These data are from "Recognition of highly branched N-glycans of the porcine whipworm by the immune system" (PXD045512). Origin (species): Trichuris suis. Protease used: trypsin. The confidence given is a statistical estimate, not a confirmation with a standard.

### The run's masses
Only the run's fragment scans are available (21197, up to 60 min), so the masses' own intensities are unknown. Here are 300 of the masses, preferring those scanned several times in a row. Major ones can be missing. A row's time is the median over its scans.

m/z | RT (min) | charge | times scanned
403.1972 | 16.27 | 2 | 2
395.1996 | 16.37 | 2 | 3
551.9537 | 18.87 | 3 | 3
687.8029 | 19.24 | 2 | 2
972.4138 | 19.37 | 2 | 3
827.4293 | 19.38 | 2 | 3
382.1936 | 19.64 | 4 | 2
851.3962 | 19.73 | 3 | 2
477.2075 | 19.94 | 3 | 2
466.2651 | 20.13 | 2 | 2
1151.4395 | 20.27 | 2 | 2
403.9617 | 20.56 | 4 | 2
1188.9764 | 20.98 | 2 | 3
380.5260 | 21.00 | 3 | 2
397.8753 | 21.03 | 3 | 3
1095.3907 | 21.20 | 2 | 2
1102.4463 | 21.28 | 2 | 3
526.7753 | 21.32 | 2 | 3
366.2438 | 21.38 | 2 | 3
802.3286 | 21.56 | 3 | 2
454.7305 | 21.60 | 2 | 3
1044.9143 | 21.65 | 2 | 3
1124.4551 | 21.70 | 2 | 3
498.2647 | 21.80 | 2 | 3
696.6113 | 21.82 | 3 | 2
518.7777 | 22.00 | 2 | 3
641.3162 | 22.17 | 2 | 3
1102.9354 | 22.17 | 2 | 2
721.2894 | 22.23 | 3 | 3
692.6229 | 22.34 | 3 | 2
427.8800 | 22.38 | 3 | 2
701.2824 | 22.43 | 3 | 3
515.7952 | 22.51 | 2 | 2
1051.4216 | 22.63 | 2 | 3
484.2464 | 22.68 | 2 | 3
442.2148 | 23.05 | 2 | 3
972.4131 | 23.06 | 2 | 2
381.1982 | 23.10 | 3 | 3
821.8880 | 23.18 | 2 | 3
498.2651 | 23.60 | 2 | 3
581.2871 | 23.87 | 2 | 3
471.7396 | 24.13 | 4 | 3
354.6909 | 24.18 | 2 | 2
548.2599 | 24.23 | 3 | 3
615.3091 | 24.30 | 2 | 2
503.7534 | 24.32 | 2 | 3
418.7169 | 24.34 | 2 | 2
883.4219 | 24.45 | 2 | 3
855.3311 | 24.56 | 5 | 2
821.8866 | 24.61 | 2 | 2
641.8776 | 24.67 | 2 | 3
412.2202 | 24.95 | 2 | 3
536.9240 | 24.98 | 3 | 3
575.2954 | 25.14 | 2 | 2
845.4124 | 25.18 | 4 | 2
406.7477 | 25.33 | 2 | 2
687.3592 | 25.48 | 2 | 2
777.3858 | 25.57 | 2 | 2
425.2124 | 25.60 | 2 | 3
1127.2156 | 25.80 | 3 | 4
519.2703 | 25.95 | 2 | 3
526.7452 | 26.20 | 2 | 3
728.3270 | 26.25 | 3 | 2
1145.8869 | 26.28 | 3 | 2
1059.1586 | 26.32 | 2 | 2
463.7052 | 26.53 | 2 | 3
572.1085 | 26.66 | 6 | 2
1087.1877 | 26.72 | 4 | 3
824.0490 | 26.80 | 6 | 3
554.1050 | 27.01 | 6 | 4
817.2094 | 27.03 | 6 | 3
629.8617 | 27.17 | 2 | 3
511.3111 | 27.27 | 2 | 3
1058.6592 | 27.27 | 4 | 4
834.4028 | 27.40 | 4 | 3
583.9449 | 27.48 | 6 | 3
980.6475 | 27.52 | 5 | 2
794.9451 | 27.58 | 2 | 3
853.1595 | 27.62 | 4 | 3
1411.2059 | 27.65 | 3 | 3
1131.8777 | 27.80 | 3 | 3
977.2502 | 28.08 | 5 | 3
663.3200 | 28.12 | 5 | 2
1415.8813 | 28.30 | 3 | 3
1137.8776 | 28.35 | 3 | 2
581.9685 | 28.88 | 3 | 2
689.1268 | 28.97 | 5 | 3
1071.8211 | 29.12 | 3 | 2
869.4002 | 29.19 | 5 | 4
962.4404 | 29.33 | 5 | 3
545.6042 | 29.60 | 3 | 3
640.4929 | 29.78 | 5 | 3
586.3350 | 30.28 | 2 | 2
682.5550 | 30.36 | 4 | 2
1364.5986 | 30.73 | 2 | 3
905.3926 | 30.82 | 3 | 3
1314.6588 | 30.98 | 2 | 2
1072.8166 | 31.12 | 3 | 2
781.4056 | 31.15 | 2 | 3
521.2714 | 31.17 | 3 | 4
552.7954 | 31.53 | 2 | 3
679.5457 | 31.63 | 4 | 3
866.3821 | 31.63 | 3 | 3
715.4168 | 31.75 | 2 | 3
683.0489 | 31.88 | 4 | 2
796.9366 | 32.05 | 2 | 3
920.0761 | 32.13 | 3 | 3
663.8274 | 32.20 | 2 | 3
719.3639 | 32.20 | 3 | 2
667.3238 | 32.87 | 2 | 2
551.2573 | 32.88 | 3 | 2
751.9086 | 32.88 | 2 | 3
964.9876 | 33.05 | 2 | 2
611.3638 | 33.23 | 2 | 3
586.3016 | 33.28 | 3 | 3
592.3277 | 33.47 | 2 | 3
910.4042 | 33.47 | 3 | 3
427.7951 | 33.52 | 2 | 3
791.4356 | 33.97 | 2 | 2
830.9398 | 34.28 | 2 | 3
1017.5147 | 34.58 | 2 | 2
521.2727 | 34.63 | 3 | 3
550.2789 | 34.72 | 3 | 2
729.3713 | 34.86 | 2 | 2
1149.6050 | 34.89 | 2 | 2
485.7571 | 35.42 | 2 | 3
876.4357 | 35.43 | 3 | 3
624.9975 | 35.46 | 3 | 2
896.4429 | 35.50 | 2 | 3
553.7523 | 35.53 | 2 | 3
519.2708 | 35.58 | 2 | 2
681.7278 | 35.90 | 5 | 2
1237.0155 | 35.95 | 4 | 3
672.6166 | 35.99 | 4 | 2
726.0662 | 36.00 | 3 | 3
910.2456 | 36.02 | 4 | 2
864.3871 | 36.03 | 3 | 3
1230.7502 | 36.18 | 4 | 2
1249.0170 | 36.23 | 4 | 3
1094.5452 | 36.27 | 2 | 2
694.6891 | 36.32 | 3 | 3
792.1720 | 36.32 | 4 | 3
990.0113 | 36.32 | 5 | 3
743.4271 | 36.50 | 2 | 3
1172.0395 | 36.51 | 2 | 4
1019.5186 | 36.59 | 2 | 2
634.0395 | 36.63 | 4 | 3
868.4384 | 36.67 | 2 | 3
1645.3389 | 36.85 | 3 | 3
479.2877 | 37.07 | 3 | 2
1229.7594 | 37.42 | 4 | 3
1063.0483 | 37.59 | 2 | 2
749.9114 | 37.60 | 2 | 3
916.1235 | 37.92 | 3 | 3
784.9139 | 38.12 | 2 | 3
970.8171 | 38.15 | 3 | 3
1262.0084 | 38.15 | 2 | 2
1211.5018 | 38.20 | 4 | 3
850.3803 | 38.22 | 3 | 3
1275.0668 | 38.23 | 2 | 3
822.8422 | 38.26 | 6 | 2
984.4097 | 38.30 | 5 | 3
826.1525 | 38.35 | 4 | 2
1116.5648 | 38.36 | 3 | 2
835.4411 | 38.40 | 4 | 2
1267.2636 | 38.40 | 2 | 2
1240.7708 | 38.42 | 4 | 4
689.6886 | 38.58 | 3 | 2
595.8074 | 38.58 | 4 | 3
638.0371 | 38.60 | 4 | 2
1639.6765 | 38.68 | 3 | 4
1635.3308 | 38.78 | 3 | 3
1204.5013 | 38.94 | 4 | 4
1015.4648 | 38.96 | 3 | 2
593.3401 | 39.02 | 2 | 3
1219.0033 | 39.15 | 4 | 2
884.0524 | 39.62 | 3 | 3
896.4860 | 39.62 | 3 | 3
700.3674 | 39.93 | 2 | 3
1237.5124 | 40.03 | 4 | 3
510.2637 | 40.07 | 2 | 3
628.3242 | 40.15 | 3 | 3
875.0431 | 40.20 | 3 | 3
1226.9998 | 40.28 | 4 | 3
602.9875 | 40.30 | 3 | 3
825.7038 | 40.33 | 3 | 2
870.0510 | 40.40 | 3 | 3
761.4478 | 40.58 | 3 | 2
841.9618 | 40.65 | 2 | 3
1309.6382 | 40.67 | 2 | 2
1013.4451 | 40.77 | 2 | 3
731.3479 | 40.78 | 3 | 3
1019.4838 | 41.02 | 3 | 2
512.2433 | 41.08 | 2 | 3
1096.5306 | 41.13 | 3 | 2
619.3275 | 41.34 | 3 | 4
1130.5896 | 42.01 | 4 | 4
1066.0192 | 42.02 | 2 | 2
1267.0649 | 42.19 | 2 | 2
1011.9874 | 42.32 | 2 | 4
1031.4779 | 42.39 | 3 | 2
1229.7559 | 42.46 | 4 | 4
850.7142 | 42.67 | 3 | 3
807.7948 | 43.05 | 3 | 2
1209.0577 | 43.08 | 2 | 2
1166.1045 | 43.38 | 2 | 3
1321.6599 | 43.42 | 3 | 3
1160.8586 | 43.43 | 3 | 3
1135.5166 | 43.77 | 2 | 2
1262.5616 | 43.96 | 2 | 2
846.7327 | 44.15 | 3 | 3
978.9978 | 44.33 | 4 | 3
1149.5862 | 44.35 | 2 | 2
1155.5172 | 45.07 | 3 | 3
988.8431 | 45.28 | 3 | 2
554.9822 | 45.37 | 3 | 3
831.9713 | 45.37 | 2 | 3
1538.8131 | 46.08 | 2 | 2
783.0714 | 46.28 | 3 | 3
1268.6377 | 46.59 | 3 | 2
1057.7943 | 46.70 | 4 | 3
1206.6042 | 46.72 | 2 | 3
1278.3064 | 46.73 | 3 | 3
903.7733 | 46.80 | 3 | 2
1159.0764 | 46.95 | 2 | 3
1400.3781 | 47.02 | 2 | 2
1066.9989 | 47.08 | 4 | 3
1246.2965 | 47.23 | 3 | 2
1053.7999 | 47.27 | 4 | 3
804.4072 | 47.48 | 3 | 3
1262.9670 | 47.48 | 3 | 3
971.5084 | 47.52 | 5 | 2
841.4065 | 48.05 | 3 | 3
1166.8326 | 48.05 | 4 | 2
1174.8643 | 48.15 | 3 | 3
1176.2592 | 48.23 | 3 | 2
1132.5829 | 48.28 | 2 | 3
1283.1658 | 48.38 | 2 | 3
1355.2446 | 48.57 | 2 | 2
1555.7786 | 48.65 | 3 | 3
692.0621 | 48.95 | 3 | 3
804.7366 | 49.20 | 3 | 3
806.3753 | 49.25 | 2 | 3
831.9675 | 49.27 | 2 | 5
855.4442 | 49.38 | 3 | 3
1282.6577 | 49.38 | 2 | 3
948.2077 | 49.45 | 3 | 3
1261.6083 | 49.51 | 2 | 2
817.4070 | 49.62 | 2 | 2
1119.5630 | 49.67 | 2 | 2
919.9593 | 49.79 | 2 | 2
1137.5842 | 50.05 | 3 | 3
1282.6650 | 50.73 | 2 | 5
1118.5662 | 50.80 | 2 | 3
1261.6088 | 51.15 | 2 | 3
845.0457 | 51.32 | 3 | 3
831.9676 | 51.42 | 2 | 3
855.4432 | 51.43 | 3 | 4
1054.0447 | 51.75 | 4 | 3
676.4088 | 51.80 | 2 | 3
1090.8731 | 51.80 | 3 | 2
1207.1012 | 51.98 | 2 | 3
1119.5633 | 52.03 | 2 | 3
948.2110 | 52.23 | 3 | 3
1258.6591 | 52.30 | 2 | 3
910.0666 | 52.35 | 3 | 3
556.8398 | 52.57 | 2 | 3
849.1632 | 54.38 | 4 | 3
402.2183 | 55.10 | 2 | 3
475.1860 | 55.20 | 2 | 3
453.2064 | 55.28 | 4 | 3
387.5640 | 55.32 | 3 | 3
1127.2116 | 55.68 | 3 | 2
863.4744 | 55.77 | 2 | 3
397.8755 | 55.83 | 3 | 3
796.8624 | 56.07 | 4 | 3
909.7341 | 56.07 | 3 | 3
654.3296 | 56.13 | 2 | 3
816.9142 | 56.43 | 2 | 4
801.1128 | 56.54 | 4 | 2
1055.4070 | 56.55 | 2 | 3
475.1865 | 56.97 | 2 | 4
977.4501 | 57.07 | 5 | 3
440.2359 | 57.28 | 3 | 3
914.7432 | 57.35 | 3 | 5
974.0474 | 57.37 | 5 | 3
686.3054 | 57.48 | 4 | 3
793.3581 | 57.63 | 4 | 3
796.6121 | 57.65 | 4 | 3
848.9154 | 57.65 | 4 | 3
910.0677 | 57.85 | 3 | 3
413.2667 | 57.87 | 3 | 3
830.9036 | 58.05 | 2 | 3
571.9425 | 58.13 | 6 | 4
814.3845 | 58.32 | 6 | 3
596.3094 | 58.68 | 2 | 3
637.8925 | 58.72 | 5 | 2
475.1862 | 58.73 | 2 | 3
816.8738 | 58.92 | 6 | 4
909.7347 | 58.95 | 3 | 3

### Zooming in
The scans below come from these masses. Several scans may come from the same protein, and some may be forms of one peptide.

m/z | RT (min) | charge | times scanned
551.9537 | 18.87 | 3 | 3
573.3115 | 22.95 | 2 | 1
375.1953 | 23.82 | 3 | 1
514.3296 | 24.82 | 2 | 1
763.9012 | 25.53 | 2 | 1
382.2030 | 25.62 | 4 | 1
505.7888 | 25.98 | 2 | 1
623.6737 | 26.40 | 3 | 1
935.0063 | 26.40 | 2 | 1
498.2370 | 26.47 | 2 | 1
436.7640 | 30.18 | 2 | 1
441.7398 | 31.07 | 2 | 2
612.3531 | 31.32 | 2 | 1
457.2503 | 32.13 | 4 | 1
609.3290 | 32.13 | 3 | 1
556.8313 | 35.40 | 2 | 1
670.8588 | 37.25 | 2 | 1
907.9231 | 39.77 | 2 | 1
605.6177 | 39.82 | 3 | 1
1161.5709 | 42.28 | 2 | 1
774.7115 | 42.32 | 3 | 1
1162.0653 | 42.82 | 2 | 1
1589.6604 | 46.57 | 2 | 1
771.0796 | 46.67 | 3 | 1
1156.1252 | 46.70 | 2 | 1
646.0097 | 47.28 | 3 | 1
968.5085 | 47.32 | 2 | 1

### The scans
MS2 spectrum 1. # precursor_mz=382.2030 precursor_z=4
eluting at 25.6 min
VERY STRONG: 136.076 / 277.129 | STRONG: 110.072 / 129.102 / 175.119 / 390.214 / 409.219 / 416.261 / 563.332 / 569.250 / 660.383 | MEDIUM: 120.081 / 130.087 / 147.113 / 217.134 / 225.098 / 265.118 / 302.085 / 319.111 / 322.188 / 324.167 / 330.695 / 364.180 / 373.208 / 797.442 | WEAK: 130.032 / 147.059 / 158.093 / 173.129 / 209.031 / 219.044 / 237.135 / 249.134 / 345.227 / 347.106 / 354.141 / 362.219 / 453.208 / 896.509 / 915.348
Assignments:
| m/z | ion |
|---|---|
| 175.119 | y(1) +R |
| 345.227 | y(3) +VA |
| 416.261 | y(4) +A |
| 563.332 | y(5) +F |
| 660.383 | y(6) +P |
| 330.695 | y(6) 2+ |
| 797.442 | y(7) +H |
| 896.509 | y(8) +V |
| 158.093 | y(1)-NH3 |
| 225.098 | int(SH) |
| 237.135 | int(HV) |
| 324.167 | int(SHV) |
| 354.141 | int(ESH) |
| 453.208 | int(ESHV) |
| 110.072 | immonium H |
| 120.081 | immonium F |
| 136.076 | immonium Y |
Match: LYESHVHPFAVAR
Match probability: 0.99
Other candidates: nothing close
Protein: Receptor expression-enhancing protein (M513_11280, A0A085LSC0)

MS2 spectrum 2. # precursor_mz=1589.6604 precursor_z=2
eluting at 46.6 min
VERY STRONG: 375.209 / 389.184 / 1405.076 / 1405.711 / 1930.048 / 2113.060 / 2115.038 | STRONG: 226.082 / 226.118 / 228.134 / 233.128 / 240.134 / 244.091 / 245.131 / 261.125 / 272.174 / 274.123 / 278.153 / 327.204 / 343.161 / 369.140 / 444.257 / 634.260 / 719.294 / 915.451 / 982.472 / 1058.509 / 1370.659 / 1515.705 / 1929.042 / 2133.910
Assignments: none made
Match: no confident match

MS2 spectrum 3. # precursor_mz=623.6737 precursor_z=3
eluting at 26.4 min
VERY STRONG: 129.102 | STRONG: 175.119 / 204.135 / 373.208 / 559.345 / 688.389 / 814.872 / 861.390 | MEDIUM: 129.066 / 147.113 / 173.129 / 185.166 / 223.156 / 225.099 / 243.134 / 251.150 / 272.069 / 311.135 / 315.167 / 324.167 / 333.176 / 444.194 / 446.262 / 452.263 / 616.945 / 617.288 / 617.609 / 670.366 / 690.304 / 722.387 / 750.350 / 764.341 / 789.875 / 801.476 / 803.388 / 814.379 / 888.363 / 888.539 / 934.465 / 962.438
Assignments:
| m/z | ion |
|---|---|
| 147.113 | y(1) +K |
| 204.135 | y(2) +G |
| 333.176 | y(3) +E |
| 446.262 | y(4) +L |
| 559.345 | y(5) +L |
| 688.389 | y(6) +E |
| 801.476 | y(7) +L |
| 452.263 | b(4) |
| 129.102 | y(1)-H2O |
| 315.167 | y(3)-H2O |
| 722.387 | b(7)-NH3 |
| 324.167 | int(VSH) |
Match: KVSHVSTGGGASLELLEGK
Match probability: 0.90
Other candidates: nothing close
Protein: Phosphoglycerate kinase (M513_03055, A0A085MFD5)

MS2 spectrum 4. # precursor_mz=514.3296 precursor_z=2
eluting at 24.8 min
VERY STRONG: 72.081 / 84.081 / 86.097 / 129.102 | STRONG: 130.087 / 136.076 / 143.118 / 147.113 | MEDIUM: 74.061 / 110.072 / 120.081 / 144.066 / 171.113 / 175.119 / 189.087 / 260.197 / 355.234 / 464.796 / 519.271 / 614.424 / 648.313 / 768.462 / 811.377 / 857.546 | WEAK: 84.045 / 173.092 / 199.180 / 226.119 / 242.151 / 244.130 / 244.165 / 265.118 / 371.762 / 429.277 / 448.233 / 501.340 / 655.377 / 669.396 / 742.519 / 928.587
Assignments:
| m/z | ion |
|---|---|
| 147.113 | y(1) +K |
| 260.197 | y(2) +I |
| 501.340 | y(4) +QL |
| 614.424 | y(5) +I |
| 742.519 | y(6) +K |
| 371.762 | y(6) 2+ |
| 857.546 | y(7) +D |
| 429.277 | y(7) 2+ |
| 928.587 | y(8) +A |
| 464.796 | y(8) 2+ |
| 171.113 | b(2) +VA |
| 655.377 | b(6) |
| 768.462 | b(7) +L |
| 129.102 | y(1)-H2O |
| 130.087 | y(1)-NH3 |
| 143.118 | a(2) |
| 242.151 | int(IQ) |
| 244.130 | int(DK) |
| 355.234 | int(IQL) |
| 72.081 | immonium V |
| 84.045 | immonium Q-NH3 |
| 84.081 | immonium K-NH3 |
| 86.097 | immonium L/I |
Match: VADKIQLIK
Match probability: 0.99
Other candidates: nothing close
Protein: Phosphoglycerate kinase (M513_03055, A0A085MFD5)

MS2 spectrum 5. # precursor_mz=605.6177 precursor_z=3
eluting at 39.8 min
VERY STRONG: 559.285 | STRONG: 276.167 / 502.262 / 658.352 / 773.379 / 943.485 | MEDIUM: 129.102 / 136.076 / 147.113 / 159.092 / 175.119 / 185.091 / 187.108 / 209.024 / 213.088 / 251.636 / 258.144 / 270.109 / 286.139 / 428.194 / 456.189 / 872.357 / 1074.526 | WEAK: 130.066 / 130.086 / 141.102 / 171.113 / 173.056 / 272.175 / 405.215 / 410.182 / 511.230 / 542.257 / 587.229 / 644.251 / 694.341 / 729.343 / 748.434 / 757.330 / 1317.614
Assignments:
| m/z | ion |
|---|---|
| 175.119 | y(1) +R |
| 276.167 | y(2) +T |
| 502.262 | y(4) +PE |
| 251.636 | y(4) 2+ |
| 559.285 | y(5) +G |
| 658.352 | y(6) +V |
| 773.379 | y(7) +D |
| 943.485 | y(9) +GL |
| 1074.526 | y(10) +M |
| 173.056 | b(2) +DG |
| 286.139 | b(3) +I |
| 872.357 | b(8) |
| 542.257 | y(5)-NH3 |
| 258.144 | a(3) |
| 171.113 | int(GI) |
| 185.091 | int(PD-CO) |
| 213.088 | int(PD) |
| 270.109 | int(PDG) |
| 456.189 | int(PDGW) |
| 587.229 | int(PDGWM) |
| 644.251 | int(PDGWMG) |
| 159.092 | immonium W |
Match: DGIPDGWMGLDVGPETR
Match probability: 0.99
Other candidates: nothing close
Protein: Phosphoglycerate kinase (M513_03055, A0A085MFD5)

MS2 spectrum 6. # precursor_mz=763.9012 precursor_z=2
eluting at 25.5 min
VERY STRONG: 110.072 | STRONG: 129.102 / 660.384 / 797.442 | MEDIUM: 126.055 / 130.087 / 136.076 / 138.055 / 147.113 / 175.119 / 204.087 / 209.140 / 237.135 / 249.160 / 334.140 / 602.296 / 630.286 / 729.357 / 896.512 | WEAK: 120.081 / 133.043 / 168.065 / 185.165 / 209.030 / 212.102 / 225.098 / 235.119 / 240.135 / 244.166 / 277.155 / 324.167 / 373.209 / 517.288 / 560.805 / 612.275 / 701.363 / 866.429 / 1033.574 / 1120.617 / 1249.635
Assignments:
| m/z | ion |
|---|---|
| 175.119 | y(1) +R |
| 660.384 | y(6) |
| 797.442 | y(7) +H |
| 896.512 | y(8) +V |
| 1033.574 | y(9) +H |
| 517.288 | y(9) 2+ |
| 560.805 | y(10) 2+ +S |
| 1249.635 | y(11) +E |
| 277.155 | b(2) +LY |
| 630.286 | b(5) +ESH |
| 729.357 | b(6) +V |
| 612.275 | b(5)-H2O |
| 249.160 | a(2) |
| 602.296 | a(5) |
| 701.363 | a(6) |
| 209.140 | int(HV-CO) |
| 225.098 | int(SH) |
| 235.119 | int(HP) |
| 237.135 | int(HV) |
| 324.167 | int(SHV) |
| 110.072 | immonium H |
| 120.081 | immonium F |
| 136.076 | immonium Y |
Match: LYESHVHPFAVAR as its M+1 isotope
Match probability: 0.99
Other candidates: nothing close
Protein: Receptor expression-enhancing protein (M513_11280, A0A085LSC0)

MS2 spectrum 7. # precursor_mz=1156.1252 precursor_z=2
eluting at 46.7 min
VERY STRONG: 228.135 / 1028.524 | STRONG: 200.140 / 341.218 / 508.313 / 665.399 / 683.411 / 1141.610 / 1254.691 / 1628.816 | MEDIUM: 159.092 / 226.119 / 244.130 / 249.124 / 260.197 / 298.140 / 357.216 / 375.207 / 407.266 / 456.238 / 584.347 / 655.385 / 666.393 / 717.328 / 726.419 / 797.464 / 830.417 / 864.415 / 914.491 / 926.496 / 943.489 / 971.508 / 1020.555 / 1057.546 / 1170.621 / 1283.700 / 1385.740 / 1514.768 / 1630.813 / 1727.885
Assignments:
| m/z | ion |
|---|---|
| 260.197 | y(2) +LK |
| 407.266 | y(3) +F |
| 508.313 | y(4) +T |
| 655.385 | y(5) +F |
| 726.419 | y(6) +A |
| 914.491 | y(8) +GM |
| 971.508 | y(9) +G |
| 1028.524 | y(10) +G |
| 1141.610 | y(11) +I |
| 1254.691 | y(12) +I |
| 1385.740 | y(13) +M |
| 1514.768 | y(14) +E |
| 1628.816 | y(15) +N |
| 1727.885 | y(16) +V |
| 228.135 | b(2) +NL |
| 341.218 | b(3) +L |
| 584.347 | b(5) +DK |
| 683.411 | b(6) +V |
| 926.496 | b(8) +NE |
| 1057.546 | b(9) +M |
| 1170.621 | b(10) +I |
| 1283.700 | b(11) +I |
| 665.399 | b(6)-H2O |
| 200.140 | a(2) |
| 244.130 | int(DK) |
| 249.124 | int(FT) |
| 357.216 | int(LDK) |
Match: NLLDKVNEMIIGGGMAFTFLK
Match probability: 0.90
Other candidates: nothing close
Protein: Phosphoglycerate kinase (M513_03055, A0A085MFD5)

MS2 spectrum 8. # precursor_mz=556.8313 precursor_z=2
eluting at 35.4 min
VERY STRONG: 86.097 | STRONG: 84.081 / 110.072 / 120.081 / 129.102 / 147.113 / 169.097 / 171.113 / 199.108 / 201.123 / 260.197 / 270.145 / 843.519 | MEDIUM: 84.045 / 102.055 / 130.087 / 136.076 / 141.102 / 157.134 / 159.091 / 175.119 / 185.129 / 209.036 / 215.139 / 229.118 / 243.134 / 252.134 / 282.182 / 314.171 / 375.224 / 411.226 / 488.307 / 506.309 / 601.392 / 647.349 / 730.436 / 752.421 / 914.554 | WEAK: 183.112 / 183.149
Assignments:
| m/z | ion |
|---|---|
| 147.113 | y(1) +K |
| 260.197 | y(2) +L |
| 375.224 | y(3) +D |
| 488.307 | y(4) +L |
| 601.392 | y(5) +I |
| 730.436 | y(6) +E |
| 843.519 | y(7) +L |
| 914.554 | y(8) +A |
| 506.309 | y(9) 2+ +P |
| 199.108 | b(2) +TP |
| 270.145 | b(3) +A |
| 129.102 | y(1)-H2O |
| 130.087 | y(1)-NH3 |
| 252.134 | b(3)-H2O |
| 171.113 | a(2) |
| 141.102 | int(PA-CO) |
| 157.134 | int(AL-CO) |
| 169.097 | int(PA) |
| 185.129 | int(AL) |
| 201.123 | int(LD-CO) |
| 215.139 | int(LE-CO) |
| 229.118 | int(LD) |
| 243.134 | int(LE) |
| 282.182 | int(PAL) |
| 314.171 | int(ALE) |
| 411.226 | int(PALE) |
| 84.045 | immonium E-H2O |
| 84.081 | immonium K-NH3 |
| 86.097 | immonium L/I |
| 102.055 | immonium E |
Match: TPALEILDLK
Match probability: 0.99
Other candidates: nothing close
Protein: Alanine--tRNA ligase (M513_11103, A0A085LSS5)

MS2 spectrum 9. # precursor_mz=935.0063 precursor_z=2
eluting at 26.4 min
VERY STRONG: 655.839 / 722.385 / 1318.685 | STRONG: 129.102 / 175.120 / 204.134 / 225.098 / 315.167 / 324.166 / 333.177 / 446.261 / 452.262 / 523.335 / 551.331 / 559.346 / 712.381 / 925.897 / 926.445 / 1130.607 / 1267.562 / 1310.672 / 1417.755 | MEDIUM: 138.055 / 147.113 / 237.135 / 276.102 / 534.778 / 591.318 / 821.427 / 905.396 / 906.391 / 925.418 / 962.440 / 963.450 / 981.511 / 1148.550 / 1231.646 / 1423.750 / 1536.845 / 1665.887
Same neutral mass as scan 3, at another charge and at about the same time. The peaks in common include that scan's b(4), y(1), y(2), y(3), y(4) and y(5).
Assignments:
| m/z | ion |
|---|---|
| 147.113 | y(1) +K |
| 204.134 | y(2) +G |
| 333.177 | y(3) +E |
| 446.261 | y(4) +L |
| 559.346 | y(5) +L |
| 1130.607 | y(12) |
| 1231.646 | y(13) +T |
| 1318.685 | y(14) +S |
| 1417.755 | y(15) +V |
| 821.427 | y(17) 2+ +SH |
| 452.262 | b(4) |
| 551.331 | b(5) +V |
| 981.511 | b(11) |
| 534.778 | b(12) 2+ +S |
| 591.318 | b(13) 2+ +L |
| 1310.672 | b(14) +E |
| 655.839 | b(14) 2+ |
| 1423.750 | b(15) +L |
| 712.381 | b(15) 2+ |
| 1536.845 | b(16) +L |
| 1665.887 | b(17) +E |
| 129.102 | y(1)-H2O |
| 315.167 | y(3)-H2O |
| 722.385 | b(7)-NH3 |
| 523.335 | a(5) |
| 225.098 | int(SH) |
| 237.135 | int(HV) |
| 324.166 | int(VSH) |
Match: KVSHVSTGGGASLELLEGK
Match probability: 0.99
Other candidates: nothing close
Protein: Phosphoglycerate kinase (M513_03055, A0A085MFD5)

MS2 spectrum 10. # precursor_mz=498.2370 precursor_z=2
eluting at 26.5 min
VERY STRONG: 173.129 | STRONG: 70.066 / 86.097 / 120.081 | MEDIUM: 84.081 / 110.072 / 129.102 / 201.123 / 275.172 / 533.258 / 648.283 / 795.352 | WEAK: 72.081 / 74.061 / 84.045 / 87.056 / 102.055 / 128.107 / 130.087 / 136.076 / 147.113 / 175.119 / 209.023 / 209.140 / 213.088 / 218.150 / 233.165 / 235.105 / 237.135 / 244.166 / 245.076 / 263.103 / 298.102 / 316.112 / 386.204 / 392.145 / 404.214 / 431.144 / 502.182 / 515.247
Assignments:
| m/z | ion |
|---|---|
| 147.113 | y(1) +K |
| 218.150 | y(2) +A |
| 275.172 | y(3) +G |
| 404.214 | y(4) +E |
| 533.258 | y(5) +E |
| 648.283 | y(6) +D |
| 795.352 | y(7) +F |
| 201.123 | b(2) +SL |
| 129.102 | y(1)-H2O |
| 130.087 | y(1)-NH3 |
| 386.204 | y(4)-H2O |
| 515.247 | y(5)-H2O |
| 173.129 | a(2) |
| 245.076 | int(DE) |
| 263.103 | int(FD) |
| 298.102 | int(EEG-H2O) |
| 316.112 | int(EEG) |
| 392.145 | int(FDE) |
| 431.144 | int(DEEG) |
| 84.045 | immonium E-H2O |
| 84.081 | immonium K-NH3 |
| 86.097 | immonium L/I |
| 102.055 | immonium E |
| 120.081 | immonium F |
Match: SLFDEEGAK
Match probability: 0.99
Other candidates: nothing close
Protein: Phosphoglycerate kinase (M513_03055, A0A085MFD5)

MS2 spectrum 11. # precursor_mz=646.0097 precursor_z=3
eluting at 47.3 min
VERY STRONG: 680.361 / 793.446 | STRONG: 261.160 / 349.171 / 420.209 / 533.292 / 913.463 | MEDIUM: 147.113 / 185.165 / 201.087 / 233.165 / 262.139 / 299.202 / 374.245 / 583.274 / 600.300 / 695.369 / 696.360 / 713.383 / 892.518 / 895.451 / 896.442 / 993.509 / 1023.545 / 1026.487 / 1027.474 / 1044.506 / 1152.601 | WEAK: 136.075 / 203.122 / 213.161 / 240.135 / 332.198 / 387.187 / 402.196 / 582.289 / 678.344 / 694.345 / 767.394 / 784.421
Assignments:
| m/z | ion |
|---|---|
| 147.113 | y(1) +K |
| 262.139 | y(2) +D |
| 349.171 | y(3) +S |
| 420.209 | y(4) +A |
| 533.292 | y(5) +L |
| 680.361 | y(6) +F |
| 793.446 | y(7) +L |
| 892.518 | y(8) +V |
| 1152.601 | y(10) +EM |
| 600.300 | b(6) |
| 713.383 | b(7) +I |
| 784.421 | b(8) +A |
| 913.463 | b(9) +E |
| 1044.506 | b(10) +M |
| 402.196 | y(4)-H2O |
| 240.135 | b(3)-H2O |
| 582.289 | b(6)-H2O |
| 583.274 | b(6)-NH3 |
| 695.369 | b(7)-H2O |
| 696.360 | b(7)-NH3 |
| 767.394 | b(8)-NH3 |
| 895.451 | b(9)-H2O |
| 896.442 | b(9)-NH3 |
| 1026.487 | b(10)-H2O |
| 1027.474 | b(10)-NH3 |
| 185.165 | int(VL-CO) |
| 201.087 | int(AE) |
| 213.161 | int(VL) |
| 233.165 | int(LF-CO) |
| 261.160 | int(LF) |
| 332.198 | int(FLA) |
| 374.245 | int(LFL) |
| 387.187 | int(GTVE) |
Match: VGTVENIAEMVLFLASDK
Match probability: 0.99
Other candidates: nothing close
Protein: Oxidoreductase, short chain dehydrogenase/reductase family protein (M513_12618, A0A085LNF8)

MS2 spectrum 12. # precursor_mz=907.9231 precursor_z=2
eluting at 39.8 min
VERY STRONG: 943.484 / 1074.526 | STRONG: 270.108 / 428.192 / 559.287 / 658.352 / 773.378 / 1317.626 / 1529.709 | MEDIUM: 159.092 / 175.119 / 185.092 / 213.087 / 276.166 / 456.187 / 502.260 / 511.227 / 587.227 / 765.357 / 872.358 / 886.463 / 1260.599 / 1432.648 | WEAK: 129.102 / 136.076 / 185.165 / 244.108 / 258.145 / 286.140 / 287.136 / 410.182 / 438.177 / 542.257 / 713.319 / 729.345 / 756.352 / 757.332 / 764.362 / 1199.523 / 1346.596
Same neutral mass as scan 5, at another charge and at about the same time. Shared peaks include that scan's y(1), y(2), y(4), y(5), y(6), y(7), y(9) and y(10).
Assignments:
| m/z | ion |
|---|---|
| 175.119 | y(1) +R |
| 276.166 | y(2) +T |
| 502.260 | y(4) +PE |
| 559.287 | y(5) +G |
| 658.352 | y(6) +V |
| 773.378 | y(7) +D |
| 886.463 | y(8) +L |
| 943.484 | y(9) +G |
| 1074.526 | y(10) +M |
| 1260.599 | y(11) +W |
| 1317.626 | y(12) +G |
| 1432.648 | y(13) +D |
| 1529.709 | y(14) +P |
| 765.357 | y(14) 2+ |
| 286.140 | b(3) +DGI |
| 872.358 | b(8) |
| 542.257 | y(5)-NH3 |
| 756.352 | y(7)-NH3 |
| 258.145 | a(3) |
| 185.092 | int(PD-CO) |
| 213.087 | int(PD) |
| 244.108 | int(GW) |
| 270.108 | int(PDG) |
| 456.187 | int(PDGW) |
| 587.227 | int(PDGWM) |
| 159.092 | immonium W |
Match: DGIPDGWMGLDVGPETR
Match probability: 0.99
Other candidates: nothing close
Protein: Phosphoglycerate kinase (M513_03055, A0A085MFD5)

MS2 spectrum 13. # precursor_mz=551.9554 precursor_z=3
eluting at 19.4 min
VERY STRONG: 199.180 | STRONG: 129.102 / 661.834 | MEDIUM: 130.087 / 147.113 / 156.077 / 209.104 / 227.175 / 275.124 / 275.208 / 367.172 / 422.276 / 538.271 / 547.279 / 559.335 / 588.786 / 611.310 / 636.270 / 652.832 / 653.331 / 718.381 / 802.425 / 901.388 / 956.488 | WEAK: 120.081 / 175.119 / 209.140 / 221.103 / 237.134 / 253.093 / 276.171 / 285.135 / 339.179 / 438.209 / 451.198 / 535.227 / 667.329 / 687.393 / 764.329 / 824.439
Assignments: none made
Match: no reliable match

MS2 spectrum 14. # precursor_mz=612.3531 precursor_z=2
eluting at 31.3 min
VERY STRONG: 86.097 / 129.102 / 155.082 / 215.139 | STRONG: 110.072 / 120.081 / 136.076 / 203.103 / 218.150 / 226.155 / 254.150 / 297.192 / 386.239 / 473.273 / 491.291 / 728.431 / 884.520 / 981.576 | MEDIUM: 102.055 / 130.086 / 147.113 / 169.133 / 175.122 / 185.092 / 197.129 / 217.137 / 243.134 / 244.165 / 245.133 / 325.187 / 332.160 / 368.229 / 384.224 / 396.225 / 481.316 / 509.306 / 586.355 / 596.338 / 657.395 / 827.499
Assignments:
| m/z | ion |
|---|---|
| 218.150 | y(2) +KA |
| 386.239 | y(4) +PA |
| 473.273 | y(5) +S |
| 586.355 | y(6) +L |
| 657.395 | y(7) +A |
| 728.431 | y(8) +A |
| 827.499 | y(9) +V |
| 884.520 | y(10) +G |
| 981.576 | y(11) +P |
| 491.291 | y(11) 2+ |
| 243.134 | b(2) +EL |
| 368.229 | y(4)-H2O |
| 102.055 | a(1) |
| 215.139 | a(2) |
| 155.082 | int(PG) |
| 185.092 | int(SP) |
| 254.150 | int(PGV) |
| 297.192 | int(PAK) |
| 325.187 | int(PGVA) |
| 384.224 | int(SPAK) |
| 396.225 | int(PGVAA) |
| 509.306 | int(PGVAAL) |
| 86.097 | immonium L/I |
Match: ELPGVAALSPAKA
Match probability: 0.99
Other candidates: nothing close
Protein: Phosphoglycerate kinase (M513_03055, A0A085MFD5)

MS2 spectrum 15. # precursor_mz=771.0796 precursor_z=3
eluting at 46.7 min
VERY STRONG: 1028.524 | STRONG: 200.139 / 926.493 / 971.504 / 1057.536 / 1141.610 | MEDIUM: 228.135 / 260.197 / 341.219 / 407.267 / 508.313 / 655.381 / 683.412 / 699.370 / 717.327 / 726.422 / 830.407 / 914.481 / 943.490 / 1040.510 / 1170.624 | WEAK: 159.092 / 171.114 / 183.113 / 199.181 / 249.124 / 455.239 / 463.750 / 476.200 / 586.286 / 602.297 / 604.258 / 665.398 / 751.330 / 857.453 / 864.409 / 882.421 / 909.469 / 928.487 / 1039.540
Same neutral mass as scan 7, in a different charge state and at about the same time. The peaks in common include that scan's y(3), y(4), y(5), y(6), y(8), y(9), y(10) and y(11).
Assignments:
| m/z | ion |
|---|---|
| 260.197 | y(2) +LK |
| 407.267 | y(3) +F |
| 508.313 | y(4) +T |
| 655.381 | y(5) +F |
| 726.422 | y(6) +A |
| 857.453 | y(7) +M |
| 914.481 | y(8) +G |
| 971.504 | y(9) +G |
| 1028.524 | y(10) +G |
| 1141.610 | y(11) +I |
| 928.487 | y(17) 2+ |
| 228.135 | b(2) +NL |
| 341.219 | b(3) +L |
| 683.412 | b(6) +DKV |
| 926.493 | b(8) +NE |
| 463.750 | b(8) 2+ |
| 1057.536 | b(9) +M |
| 1170.624 | b(10) +I |
| 699.370 | b(13) 2+ +IGG |
| 665.398 | b(6)-H2O |
| 909.469 | b(8)-NH3 |
| 455.239 | b(8)-NH3 2+ |
| 1040.510 | b(9)-NH3 |
| 200.139 | a(2) |
| 171.114 | int(IG) |
| 249.124 | int(FT) |
Match: NLLDKVNEMIIGGGMAFTFLK
Match probability: 0.99
Other candidates: nothing close
Protein: Phosphoglycerate kinase (M513_03055, A0A085MFD5)

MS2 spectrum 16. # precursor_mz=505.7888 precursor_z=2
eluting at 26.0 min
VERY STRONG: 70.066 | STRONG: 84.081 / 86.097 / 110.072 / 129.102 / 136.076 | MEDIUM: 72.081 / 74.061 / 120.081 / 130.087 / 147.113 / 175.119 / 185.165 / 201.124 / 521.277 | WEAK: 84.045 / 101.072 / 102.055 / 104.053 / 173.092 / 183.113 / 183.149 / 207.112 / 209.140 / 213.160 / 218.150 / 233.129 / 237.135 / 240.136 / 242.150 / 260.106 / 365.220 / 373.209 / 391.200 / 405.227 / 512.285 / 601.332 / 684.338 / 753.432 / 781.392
Assignments:
| m/z | ion |
|---|---|
| 147.113 | y(1) +K |
| 218.150 | y(2) +A |
| 365.220 | y(3) +F |
| 512.285 | y(4) +F |
| 753.432 | y(6) +LQ |
| 129.102 | y(1)-H2O |
| 130.087 | y(1)-NH3 |
| 201.124 | y(2)-NH3 |
| 240.136 | b(2)-H2O |
| 84.045 | immonium E-H2O |
| 84.081 | immonium K-NH3 |
| 86.097 | immonium L/I |
| 101.072 | immonium Q |
| 102.055 | immonium E |
| 120.081 | immonium F |
Match: KELQFFAK
Match probability: 0.99
Other candidates: nothing close
Protein: Phosphoglycerate kinase (M513_03055, A0A085MFD5)

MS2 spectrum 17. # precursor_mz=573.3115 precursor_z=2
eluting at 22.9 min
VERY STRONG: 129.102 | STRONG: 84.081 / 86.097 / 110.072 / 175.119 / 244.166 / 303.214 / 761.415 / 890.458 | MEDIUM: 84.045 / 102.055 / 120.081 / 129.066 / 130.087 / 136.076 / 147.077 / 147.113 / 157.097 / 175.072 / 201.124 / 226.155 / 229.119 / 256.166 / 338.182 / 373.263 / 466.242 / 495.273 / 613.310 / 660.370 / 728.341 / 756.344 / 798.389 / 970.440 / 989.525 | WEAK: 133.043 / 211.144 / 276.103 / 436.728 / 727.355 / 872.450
Assignments:
| m/z | ion |
|---|---|
| 175.119 | y(1) +R |
| 303.214 | y(2) +K |
| 660.370 | y(5) +ELD |
| 761.415 | y(6) +T |
| 890.458 | y(7) +E |
| 989.525 | y(8) +V |
| 157.097 | b(2) +GV |
| 256.166 | b(3) +V |
| 872.450 | y(7)-H2O |
| 436.728 | y(7)-H2O 2+ |
| 129.102 | a(2) |
| 201.124 | int(VE-CO) |
| 229.119 | int(VE) |
| 84.045 | immonium E-H2O |
| 84.081 | immonium K-NH3 |
| 86.097 | immonium L/I |
| 102.055 | immonium E |
Match: GVVETELDKR
Match probability: 0.99
Other candidates: nothing close
Protein: RRM domain-containing protein (M513_08000, A0A085M1K4)

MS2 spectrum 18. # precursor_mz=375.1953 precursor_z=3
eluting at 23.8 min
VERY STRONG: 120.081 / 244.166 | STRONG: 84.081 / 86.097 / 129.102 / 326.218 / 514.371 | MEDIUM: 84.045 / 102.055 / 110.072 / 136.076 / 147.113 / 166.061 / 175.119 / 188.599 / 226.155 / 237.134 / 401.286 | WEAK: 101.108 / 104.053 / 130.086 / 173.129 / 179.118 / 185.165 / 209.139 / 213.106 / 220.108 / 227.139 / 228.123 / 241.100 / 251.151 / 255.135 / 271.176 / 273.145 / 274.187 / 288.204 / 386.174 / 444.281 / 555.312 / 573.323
Assignments: none made
Match: none found

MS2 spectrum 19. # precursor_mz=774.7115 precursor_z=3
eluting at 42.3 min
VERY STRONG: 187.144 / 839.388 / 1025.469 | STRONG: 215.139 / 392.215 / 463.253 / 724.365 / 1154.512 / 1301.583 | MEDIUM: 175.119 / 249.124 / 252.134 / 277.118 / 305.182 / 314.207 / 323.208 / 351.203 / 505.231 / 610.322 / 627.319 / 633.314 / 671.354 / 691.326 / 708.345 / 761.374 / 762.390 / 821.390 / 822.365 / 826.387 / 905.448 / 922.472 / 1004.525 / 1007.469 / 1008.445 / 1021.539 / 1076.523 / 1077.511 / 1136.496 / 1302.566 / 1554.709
Assignments:
| m/z | ion |
|---|---|
| 305.182 | y(3) +GTK |
| 392.215 | y(4) +S |
| 463.253 | y(5) +A |
| 610.322 | y(6) +F |
| 724.365 | y(7) +N |
| 839.388 | y(8) +D |
| 1025.469 | y(9) +W |
| 1154.512 | y(10) +E |
| 1301.583 | y(11) +F |
| 1554.709 | y(14) +PGV |
| 826.387 | y(15) 2+ +P |
| 215.139 | b(2) +TI |
| 314.207 | b(3) +V |
| 671.354 | b(6) +WNG |
| 922.472 | b(9) +PPG |
| 1021.539 | b(10) +V |
| 821.390 | y(8)-H2O |
| 822.365 | y(8)-NH3 |
| 1007.469 | y(9)-H2O |
| 1008.445 | y(9)-NH3 |
| 1136.496 | y(10)-H2O |
| 905.448 | b(9)-NH3 |
| 1004.525 | b(10)-NH3 |
| 187.144 | a(2) |
| 249.124 | int(FE-CO) |
| 252.134 | int(GPP) |
| 277.118 | int(FE) |
| 351.203 | int(PPGV) |
Match: TIVWNGPPGVFEWDNFASGTK
Match probability: 0.99
Other candidates: nothing close
Protein: Phosphoglycerate kinase (M513_03055, A0A085MFD5)

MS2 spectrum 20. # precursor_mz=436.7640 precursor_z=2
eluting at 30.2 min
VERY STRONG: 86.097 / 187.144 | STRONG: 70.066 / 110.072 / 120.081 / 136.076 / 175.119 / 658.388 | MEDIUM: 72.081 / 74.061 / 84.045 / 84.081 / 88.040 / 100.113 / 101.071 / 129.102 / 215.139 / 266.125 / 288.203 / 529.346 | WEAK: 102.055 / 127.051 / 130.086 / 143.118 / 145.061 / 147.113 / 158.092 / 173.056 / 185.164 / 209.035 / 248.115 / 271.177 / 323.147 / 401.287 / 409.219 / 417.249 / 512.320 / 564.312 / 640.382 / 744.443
Assignments:
| m/z | ion |
|---|---|
| 175.119 | y(1) +R |
| 288.203 | y(2) +L |
| 401.287 | y(3) +L |
| 529.346 | y(4) +Q |
| 658.388 | y(5) +E |
| 215.139 | b(2) +TL |
| 158.092 | y(1)-NH3 |
| 271.177 | y(2)-NH3 |
| 512.320 | y(4)-NH3 |
| 640.382 | y(5)-H2O |
| 74.061 | a(1) |
| 187.144 | a(2) |
| 84.045 | immonium E-H2O |
| 86.097 | immonium L/I |
| 101.071 | immonium Q |
| 102.055 | immonium E |
Match: TLEQLLR
Match probability: 0.99
Other candidates: nothing close
Protein: transaldolase (M513_00517, A0A085MNM8)

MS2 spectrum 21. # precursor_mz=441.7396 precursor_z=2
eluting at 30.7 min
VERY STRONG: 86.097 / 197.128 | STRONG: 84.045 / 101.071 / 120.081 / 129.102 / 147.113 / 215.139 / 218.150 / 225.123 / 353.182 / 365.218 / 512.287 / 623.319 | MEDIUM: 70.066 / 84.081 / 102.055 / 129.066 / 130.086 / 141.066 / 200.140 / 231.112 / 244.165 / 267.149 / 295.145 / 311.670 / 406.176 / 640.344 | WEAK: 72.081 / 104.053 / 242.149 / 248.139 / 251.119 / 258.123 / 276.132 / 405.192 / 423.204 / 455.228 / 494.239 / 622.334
Relative to scan 16, this peptide measures about 128.10 Da lighter. Shared peaks include that scan's y(1), y(2), y(3) and y(4).
Assignments:
| m/z | ion |
|---|---|
| 147.113 | y(1) +K |
| 218.150 | y(2) +A |
| 365.218 | y(3) +F |
| 512.287 | y(4) +F |
| 640.344 | y(5) +Q |
| 129.102 | y(1)-H2O |
| 130.086 | y(1)-NH3 |
| 200.140 | y(2)-H2O |
| 623.319 | y(5)-NH3 |
| 225.123 | b(2)-H2O |
| 353.182 | b(3)-H2O |
| 102.055 | a(1) |
| 215.139 | a(2) |
| 242.149 | int(LQ) |
| 248.139 | int(QF-CO) |
| 267.149 | int(FF-CO) |
| 276.132 | int(QF) |
| 295.145 | int(FF) |
| 423.204 | int(QFF) |
| 494.239 | int(QFFA) |
| 84.045 | immonium E-H2O |
| 84.081 | immonium K-NH3 |
| 86.097 | immonium L/I |
| 101.071 | immonium Q |
| 120.081 | immonium F |
Match: ELQFFAK
Match probability: 0.95
Other candidates: nothing close
Protein: Phosphoglycerate kinase (M513_03055, A0A085MFD5)

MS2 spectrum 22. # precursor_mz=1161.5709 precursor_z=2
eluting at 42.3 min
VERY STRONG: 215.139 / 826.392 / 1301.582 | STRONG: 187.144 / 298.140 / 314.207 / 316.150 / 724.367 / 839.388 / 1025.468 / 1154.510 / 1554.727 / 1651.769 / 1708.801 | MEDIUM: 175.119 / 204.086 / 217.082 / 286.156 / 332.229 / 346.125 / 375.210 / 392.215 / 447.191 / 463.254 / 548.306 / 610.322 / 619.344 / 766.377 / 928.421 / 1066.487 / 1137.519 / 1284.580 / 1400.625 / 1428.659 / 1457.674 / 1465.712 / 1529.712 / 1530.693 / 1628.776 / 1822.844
Same neutral mass as scan 19, at another charge and at about the same time. Recurring here: that scan's y(6), y(7), y(8), y(9), y(10), y(11), y(14) and y(15) 2+.
Assignments:
| m/z | ion |
|---|---|
| 392.215 | y(4) |
| 463.254 | y(5) +A |
| 610.322 | y(6) +F |
| 724.367 | y(7) +N |
| 839.388 | y(8) +D |
| 1025.468 | y(9) +W |
| 1154.510 | y(10) +E |
| 1301.582 | y(11) +F |
| 1457.674 | y(13) +GV |
| 1554.727 | y(14) +P |
| 1651.769 | y(15) +P |
| 826.392 | y(15) 2+ |
| 1708.801 | y(16) +G |
| 1822.844 | y(17) +N |
| 215.139 | b(2) +TI |
| 314.207 | b(3) +V |
| 1465.712 | b(13)-H2O |
| 187.144 | a(2) |
| 286.156 | int(VW) |
Match: TIVWNGPPGVFEWDNFASGTK
Match probability: 0.90
Other candidates: nothing close
Protein: Phosphoglycerate kinase (M513_03055, A0A085MFD5)

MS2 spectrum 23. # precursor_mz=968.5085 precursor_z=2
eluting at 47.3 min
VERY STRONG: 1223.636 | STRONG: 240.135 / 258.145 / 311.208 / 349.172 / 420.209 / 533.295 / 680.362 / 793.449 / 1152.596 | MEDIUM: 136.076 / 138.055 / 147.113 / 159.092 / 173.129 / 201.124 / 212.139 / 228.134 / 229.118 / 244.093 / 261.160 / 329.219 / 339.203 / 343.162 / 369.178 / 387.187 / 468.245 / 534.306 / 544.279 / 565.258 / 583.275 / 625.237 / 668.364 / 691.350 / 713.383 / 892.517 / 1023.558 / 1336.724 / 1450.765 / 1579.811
The same neutral mass as scan 11, in a different charge state and at about the same time. The peaks in common include scan 11's y(1), y(3), y(4), y(5), y(6), y(7), y(8) and y(10).
Assignments:
| m/z | ion |
|---|---|
| 147.113 | y(1) +K |
| 349.172 | y(3) +SD |
| 420.209 | y(4) +A |
| 533.295 | y(5) +L |
| 680.362 | y(6) +F |
| 793.449 | y(7) +L |
| 892.517 | y(8) +V |
| 1023.558 | y(9) +M |
| 1152.596 | y(10) +E |
| 1223.636 | y(11) +A |
| 1336.724 | y(12) +I |
| 1450.765 | y(13) +N |
| 1579.811 | y(14) +E |
| 258.145 | b(3) +VGT |
| 713.383 | b(7) |
| 240.135 | b(3)-H2O |
| 339.203 | b(4)-H2O |
| 468.245 | b(5)-H2O |
| 583.275 | b(6)-NH3 |
| 173.129 | int(TV-CO) |
| 201.124 | int(TV) |
| 228.134 | int(NI) |
| 229.118 | int(VE) |
| 244.093 | int(EN) |
| 261.160 | int(LF) |
| 343.162 | int(VEN) |
| 387.187 | int(GTVE) |
Match: VGTVENIAEMVLFLASDK
Match probability: 0.99
Other candidates: nothing close
Protein: Oxidoreductase, short chain dehydrogenase/reductase family protein (M513_12618, A0A085LNF8)

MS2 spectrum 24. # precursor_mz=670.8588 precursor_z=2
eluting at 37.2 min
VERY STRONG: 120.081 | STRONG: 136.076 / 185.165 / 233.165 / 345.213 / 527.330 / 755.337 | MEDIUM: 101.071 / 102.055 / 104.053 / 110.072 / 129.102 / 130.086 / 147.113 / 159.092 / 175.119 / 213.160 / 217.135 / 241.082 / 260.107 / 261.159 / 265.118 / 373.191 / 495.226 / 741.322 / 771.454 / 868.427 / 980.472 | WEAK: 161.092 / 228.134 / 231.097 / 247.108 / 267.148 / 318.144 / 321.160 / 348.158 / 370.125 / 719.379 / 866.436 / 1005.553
Assignments:
| m/z | ion |
|---|---|
| 147.113 | y(1) +K |
| 719.379 | y(6) |
| 866.436 | y(7) +F |
| 980.472 | y(8) +N |
| 261.159 | b(2) +LF |
| 129.102 | y(1)-H2O |
| 130.086 | y(1)-NH3 |
| 233.165 | a(2) |
| 102.055 | immonium E |
| 120.081 | immonium F |
Match: LFVNFGC[Carbamidomethyl]EILK as its M+1 isotope
Match probability: 0.90
Other candidates: nothing close
Protein: transaldolase (M513_00517, A0A085MNM8)

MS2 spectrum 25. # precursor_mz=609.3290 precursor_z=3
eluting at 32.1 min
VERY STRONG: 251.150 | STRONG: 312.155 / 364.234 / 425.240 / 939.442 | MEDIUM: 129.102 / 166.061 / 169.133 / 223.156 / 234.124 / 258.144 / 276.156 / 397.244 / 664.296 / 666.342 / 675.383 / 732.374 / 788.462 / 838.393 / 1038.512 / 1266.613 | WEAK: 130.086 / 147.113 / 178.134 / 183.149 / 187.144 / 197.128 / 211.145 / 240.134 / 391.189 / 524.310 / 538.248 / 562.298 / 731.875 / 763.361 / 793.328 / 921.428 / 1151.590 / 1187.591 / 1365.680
Assignments:
| m/z | ion |
|---|---|
| 147.113 | y(1) +K |
| 276.156 | y(2) +E |
| 391.189 | y(3) +D |
| 538.248 | y(4) +F |
| 666.342 | y(5) +K |
| 838.393 | y(7) +GD |
| 939.442 | y(8) +T |
| 1038.512 | y(9) +V |
| 1151.590 | y(10) +I |
| 1266.613 | y(11) +D |
| 1365.680 | y(12) +V |
| 731.875 | y(13) 2+ +P |
| 251.150 | b(2) +IH |
| 364.234 | b(3) +L |
| 675.383 | b(6) +PVD |
| 788.462 | b(7) +I |
| 129.102 | y(1)-H2O |
| 130.086 | y(1)-NH3 |
| 258.144 | y(2)-H2O |
| 763.361 | y(6)-H2O |
| 921.428 | y(8)-H2O |
| 223.156 | a(2) |
| 169.133 | int(PV-CO) |
| 183.149 | int(LP-CO) |
| 197.128 | int(PV) |
| 211.145 | int(LP) |
| 312.155 | int(PVD) |
| 425.240 | int(LPVD) |
| 524.310 | int(PVDIV) |
| 732.374 | y(13) 2+ isotope |
Match: IHLPVDIVTGDKFDEK
Match probability: 0.99
Other candidates: nothing close
Protein: Phosphoglycerate kinase (M513_03055, A0A085MFD5)

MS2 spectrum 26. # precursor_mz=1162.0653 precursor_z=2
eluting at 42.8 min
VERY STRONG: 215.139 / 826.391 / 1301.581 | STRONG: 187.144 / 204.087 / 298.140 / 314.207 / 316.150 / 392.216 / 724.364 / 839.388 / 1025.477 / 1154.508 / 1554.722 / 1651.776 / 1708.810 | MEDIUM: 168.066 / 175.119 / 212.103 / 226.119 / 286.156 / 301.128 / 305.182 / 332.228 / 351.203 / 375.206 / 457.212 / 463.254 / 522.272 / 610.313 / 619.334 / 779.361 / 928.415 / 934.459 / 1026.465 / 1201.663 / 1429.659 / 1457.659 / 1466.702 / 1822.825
Assignments:
| m/z | ion |
|---|---|
| 305.182 | y(3) +GTK |
| 392.216 | y(4) +S |
| 463.254 | y(5) +A |
| 610.313 | y(6) +F |
| 724.364 | y(7) +N |
| 839.388 | y(8) +D |
| 1025.477 | y(9) +W |
| 1154.508 | y(10) +E |
| 1301.581 | y(11) +F |
| 1457.659 | y(13) +GV |
| 1554.722 | y(14) +P |
| 1651.776 | y(15) +P |
| 826.391 | y(15) 2+ |
| 1708.810 | y(16) +G |
| 1822.825 | y(17) +N |
| 215.139 | b(2) +TI |
| 314.207 | b(3) +V |
| 1466.702 | b(13)-NH3 |
| 187.144 | a(2) |
| 286.156 | int(VW) |
| 301.128 | int(WN) |
| 351.203 | int(PPGV) |
Match: TIVWNGPPGVFEWDNFASGTK as its M+1 isotope
Match probability: 0.98
Other candidates: nothing close
Protein: Phosphoglycerate kinase (M513_03055, A0A085MFD5)

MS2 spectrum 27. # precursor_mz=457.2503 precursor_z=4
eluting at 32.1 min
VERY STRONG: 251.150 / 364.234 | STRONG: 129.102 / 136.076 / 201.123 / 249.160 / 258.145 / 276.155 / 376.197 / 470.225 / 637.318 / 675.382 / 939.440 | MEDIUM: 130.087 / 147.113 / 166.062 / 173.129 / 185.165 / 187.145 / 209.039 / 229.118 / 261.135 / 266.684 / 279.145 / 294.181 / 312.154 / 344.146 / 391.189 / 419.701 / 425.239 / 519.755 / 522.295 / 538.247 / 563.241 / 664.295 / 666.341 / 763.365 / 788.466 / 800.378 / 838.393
Same neutral mass as scan 25, at another charge and at about the same time. Recurring here: that scan's b(6), b(7), y(1), y(2), y(4), y(5), y(7) and y(8).
Assignments:
| m/z | ion |
|---|---|
| 147.113 | y(1) +K |
| 276.155 | y(2) +E |
| 538.247 | y(4) +FD |
| 666.341 | y(5) +K |
| 838.393 | y(7) +GD |
| 419.701 | y(7) 2+ |
| 939.440 | y(8) +T |
| 470.225 | y(8) 2+ |
| 519.755 | y(9) 2+ +V |
| 251.150 | b(2) +IH |
| 364.234 | b(3) +L |
| 675.382 | b(6) +PVD |
| 788.466 | b(7) +I |
| 129.102 | y(1)-H2O |
| 130.087 | y(1)-NH3 |
| 258.145 | y(2)-H2O |
| 763.365 | y(6)-H2O |
| 173.129 | int(VT-CO) |
| 201.123 | int(VT) |
| 229.118 | int(DI) |
| 312.154 | int(PVD) |
| 425.239 | int(LPVD) |
Match: IHLPVDIVTGDKFDEK
Match probability: 0.99
Other candidates: nothing close
Protein: Phosphoglycerate kinase (M513_03055, A0A085MFD5)

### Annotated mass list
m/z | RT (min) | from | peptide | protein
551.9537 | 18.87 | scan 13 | unknown | -
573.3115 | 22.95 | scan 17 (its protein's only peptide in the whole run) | GVVETELDKR | RRM domain-containing protein (A0A085M1K4) (rests on one peptide)
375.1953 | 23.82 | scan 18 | unknown | -
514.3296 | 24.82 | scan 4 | VADKIQLIK | Phosphoglycerate kinase (A0A085MFD5)
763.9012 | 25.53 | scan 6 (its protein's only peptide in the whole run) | LYESHVHPFAVAR as its M+1 isotope | Receptor expression-enhancing protein (A0A085LSC0) (rests on one peptide)
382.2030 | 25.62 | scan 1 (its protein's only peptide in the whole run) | LYESHVHPFAVAR | Receptor expression-enhancing protein (A0A085LSC0) (rests on one peptide)
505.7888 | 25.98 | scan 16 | KELQFFAK | Phosphoglycerate kinase (A0A085MFD5)
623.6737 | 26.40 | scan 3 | KVSHVSTGGGASLELLEGK | Phosphoglycerate kinase (A0A085MFD5)
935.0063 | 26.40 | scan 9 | KVSHVSTGGGASLELLEGK | Phosphoglycerate kinase (A0A085MFD5)
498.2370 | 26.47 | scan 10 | SLFDEEGAK | Phosphoglycerate kinase (A0A085MFD5)
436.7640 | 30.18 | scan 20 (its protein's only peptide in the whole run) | TLEQLLR | transaldolase (A0A085MNM8) (rests on one peptide)
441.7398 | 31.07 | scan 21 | ELQFFAK | Phosphoglycerate kinase (A0A085MFD5)
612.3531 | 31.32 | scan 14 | ELPGVAALSPAKA | Phosphoglycerate kinase (A0A085MFD5)
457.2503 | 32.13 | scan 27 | IHLPVDIVTGDKFDEK | Phosphoglycerate kinase (A0A085MFD5)
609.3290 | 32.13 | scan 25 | IHLPVDIVTGDKFDEK | Phosphoglycerate kinase (A0A085MFD5)
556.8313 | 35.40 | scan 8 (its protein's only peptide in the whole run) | TPALEILDLK | Alanine--tRNA ligase (A0A085LSS5) (rests on one peptide)
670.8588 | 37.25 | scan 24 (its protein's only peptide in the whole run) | LFVNFGC[Carbamidomethyl]EILK as its M+1 isotope | transaldolase (A0A085MNM8) (rests on one peptide)
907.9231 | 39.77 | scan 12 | DGIPDGWMGLDVGPETR | Phosphoglycerate kinase (A0A085MFD5)
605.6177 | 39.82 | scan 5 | DGIPDGWMGLDVGPETR | Phosphoglycerate kinase (A0A085MFD5)
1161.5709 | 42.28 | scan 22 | TIVWNGPPGVFEWDNFASGTK | Phosphoglycerate kinase (A0A085MFD5)
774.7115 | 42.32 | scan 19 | TIVWNGPPGVFEWDNFASGTK | Phosphoglycerate kinase (A0A085MFD5)
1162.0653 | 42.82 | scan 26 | TIVWNGPPGVFEWDNFASGTK as its M+1 isotope | Phosphoglycerate kinase (A0A085MFD5)
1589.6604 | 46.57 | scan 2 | unknown | -
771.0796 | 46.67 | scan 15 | NLLDKVNEMIIGGGMAFTFLK | Phosphoglycerate kinase (A0A085MFD5)
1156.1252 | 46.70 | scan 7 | NLLDKVNEMIIGGGMAFTFLK | Phosphoglycerate kinase (A0A085MFD5)
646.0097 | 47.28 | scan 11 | VGTVENIAEMVLFLASDK | Oxidoreductase, short chain dehydrogenase/reductase family protein (A0A085LNF8)
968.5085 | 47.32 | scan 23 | VGTVENIAEMVLFLASDK | Oxidoreductase, short chain dehydrogenase/reductase family protein (A0A085LNF8)

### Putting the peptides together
- Scans 3, 4, 5, 7, 9, 10, 12, 14, 15, 16, 19, 21, 22, 25, 26 and 27: 10 peptides of Phosphoglycerate kinase (M513_03055, A0A085MFD5). These scans cover residues 190-197, 215-244, 254-262, 278-293, 303-319, 331-351 and 386-417 of its 417 residues.
- Scans 20 and 24: 2 peptides of transaldolase (M513_00517, A0A085MNM8). These scans cover residues 77-87 and 311-317 of its 323 residues.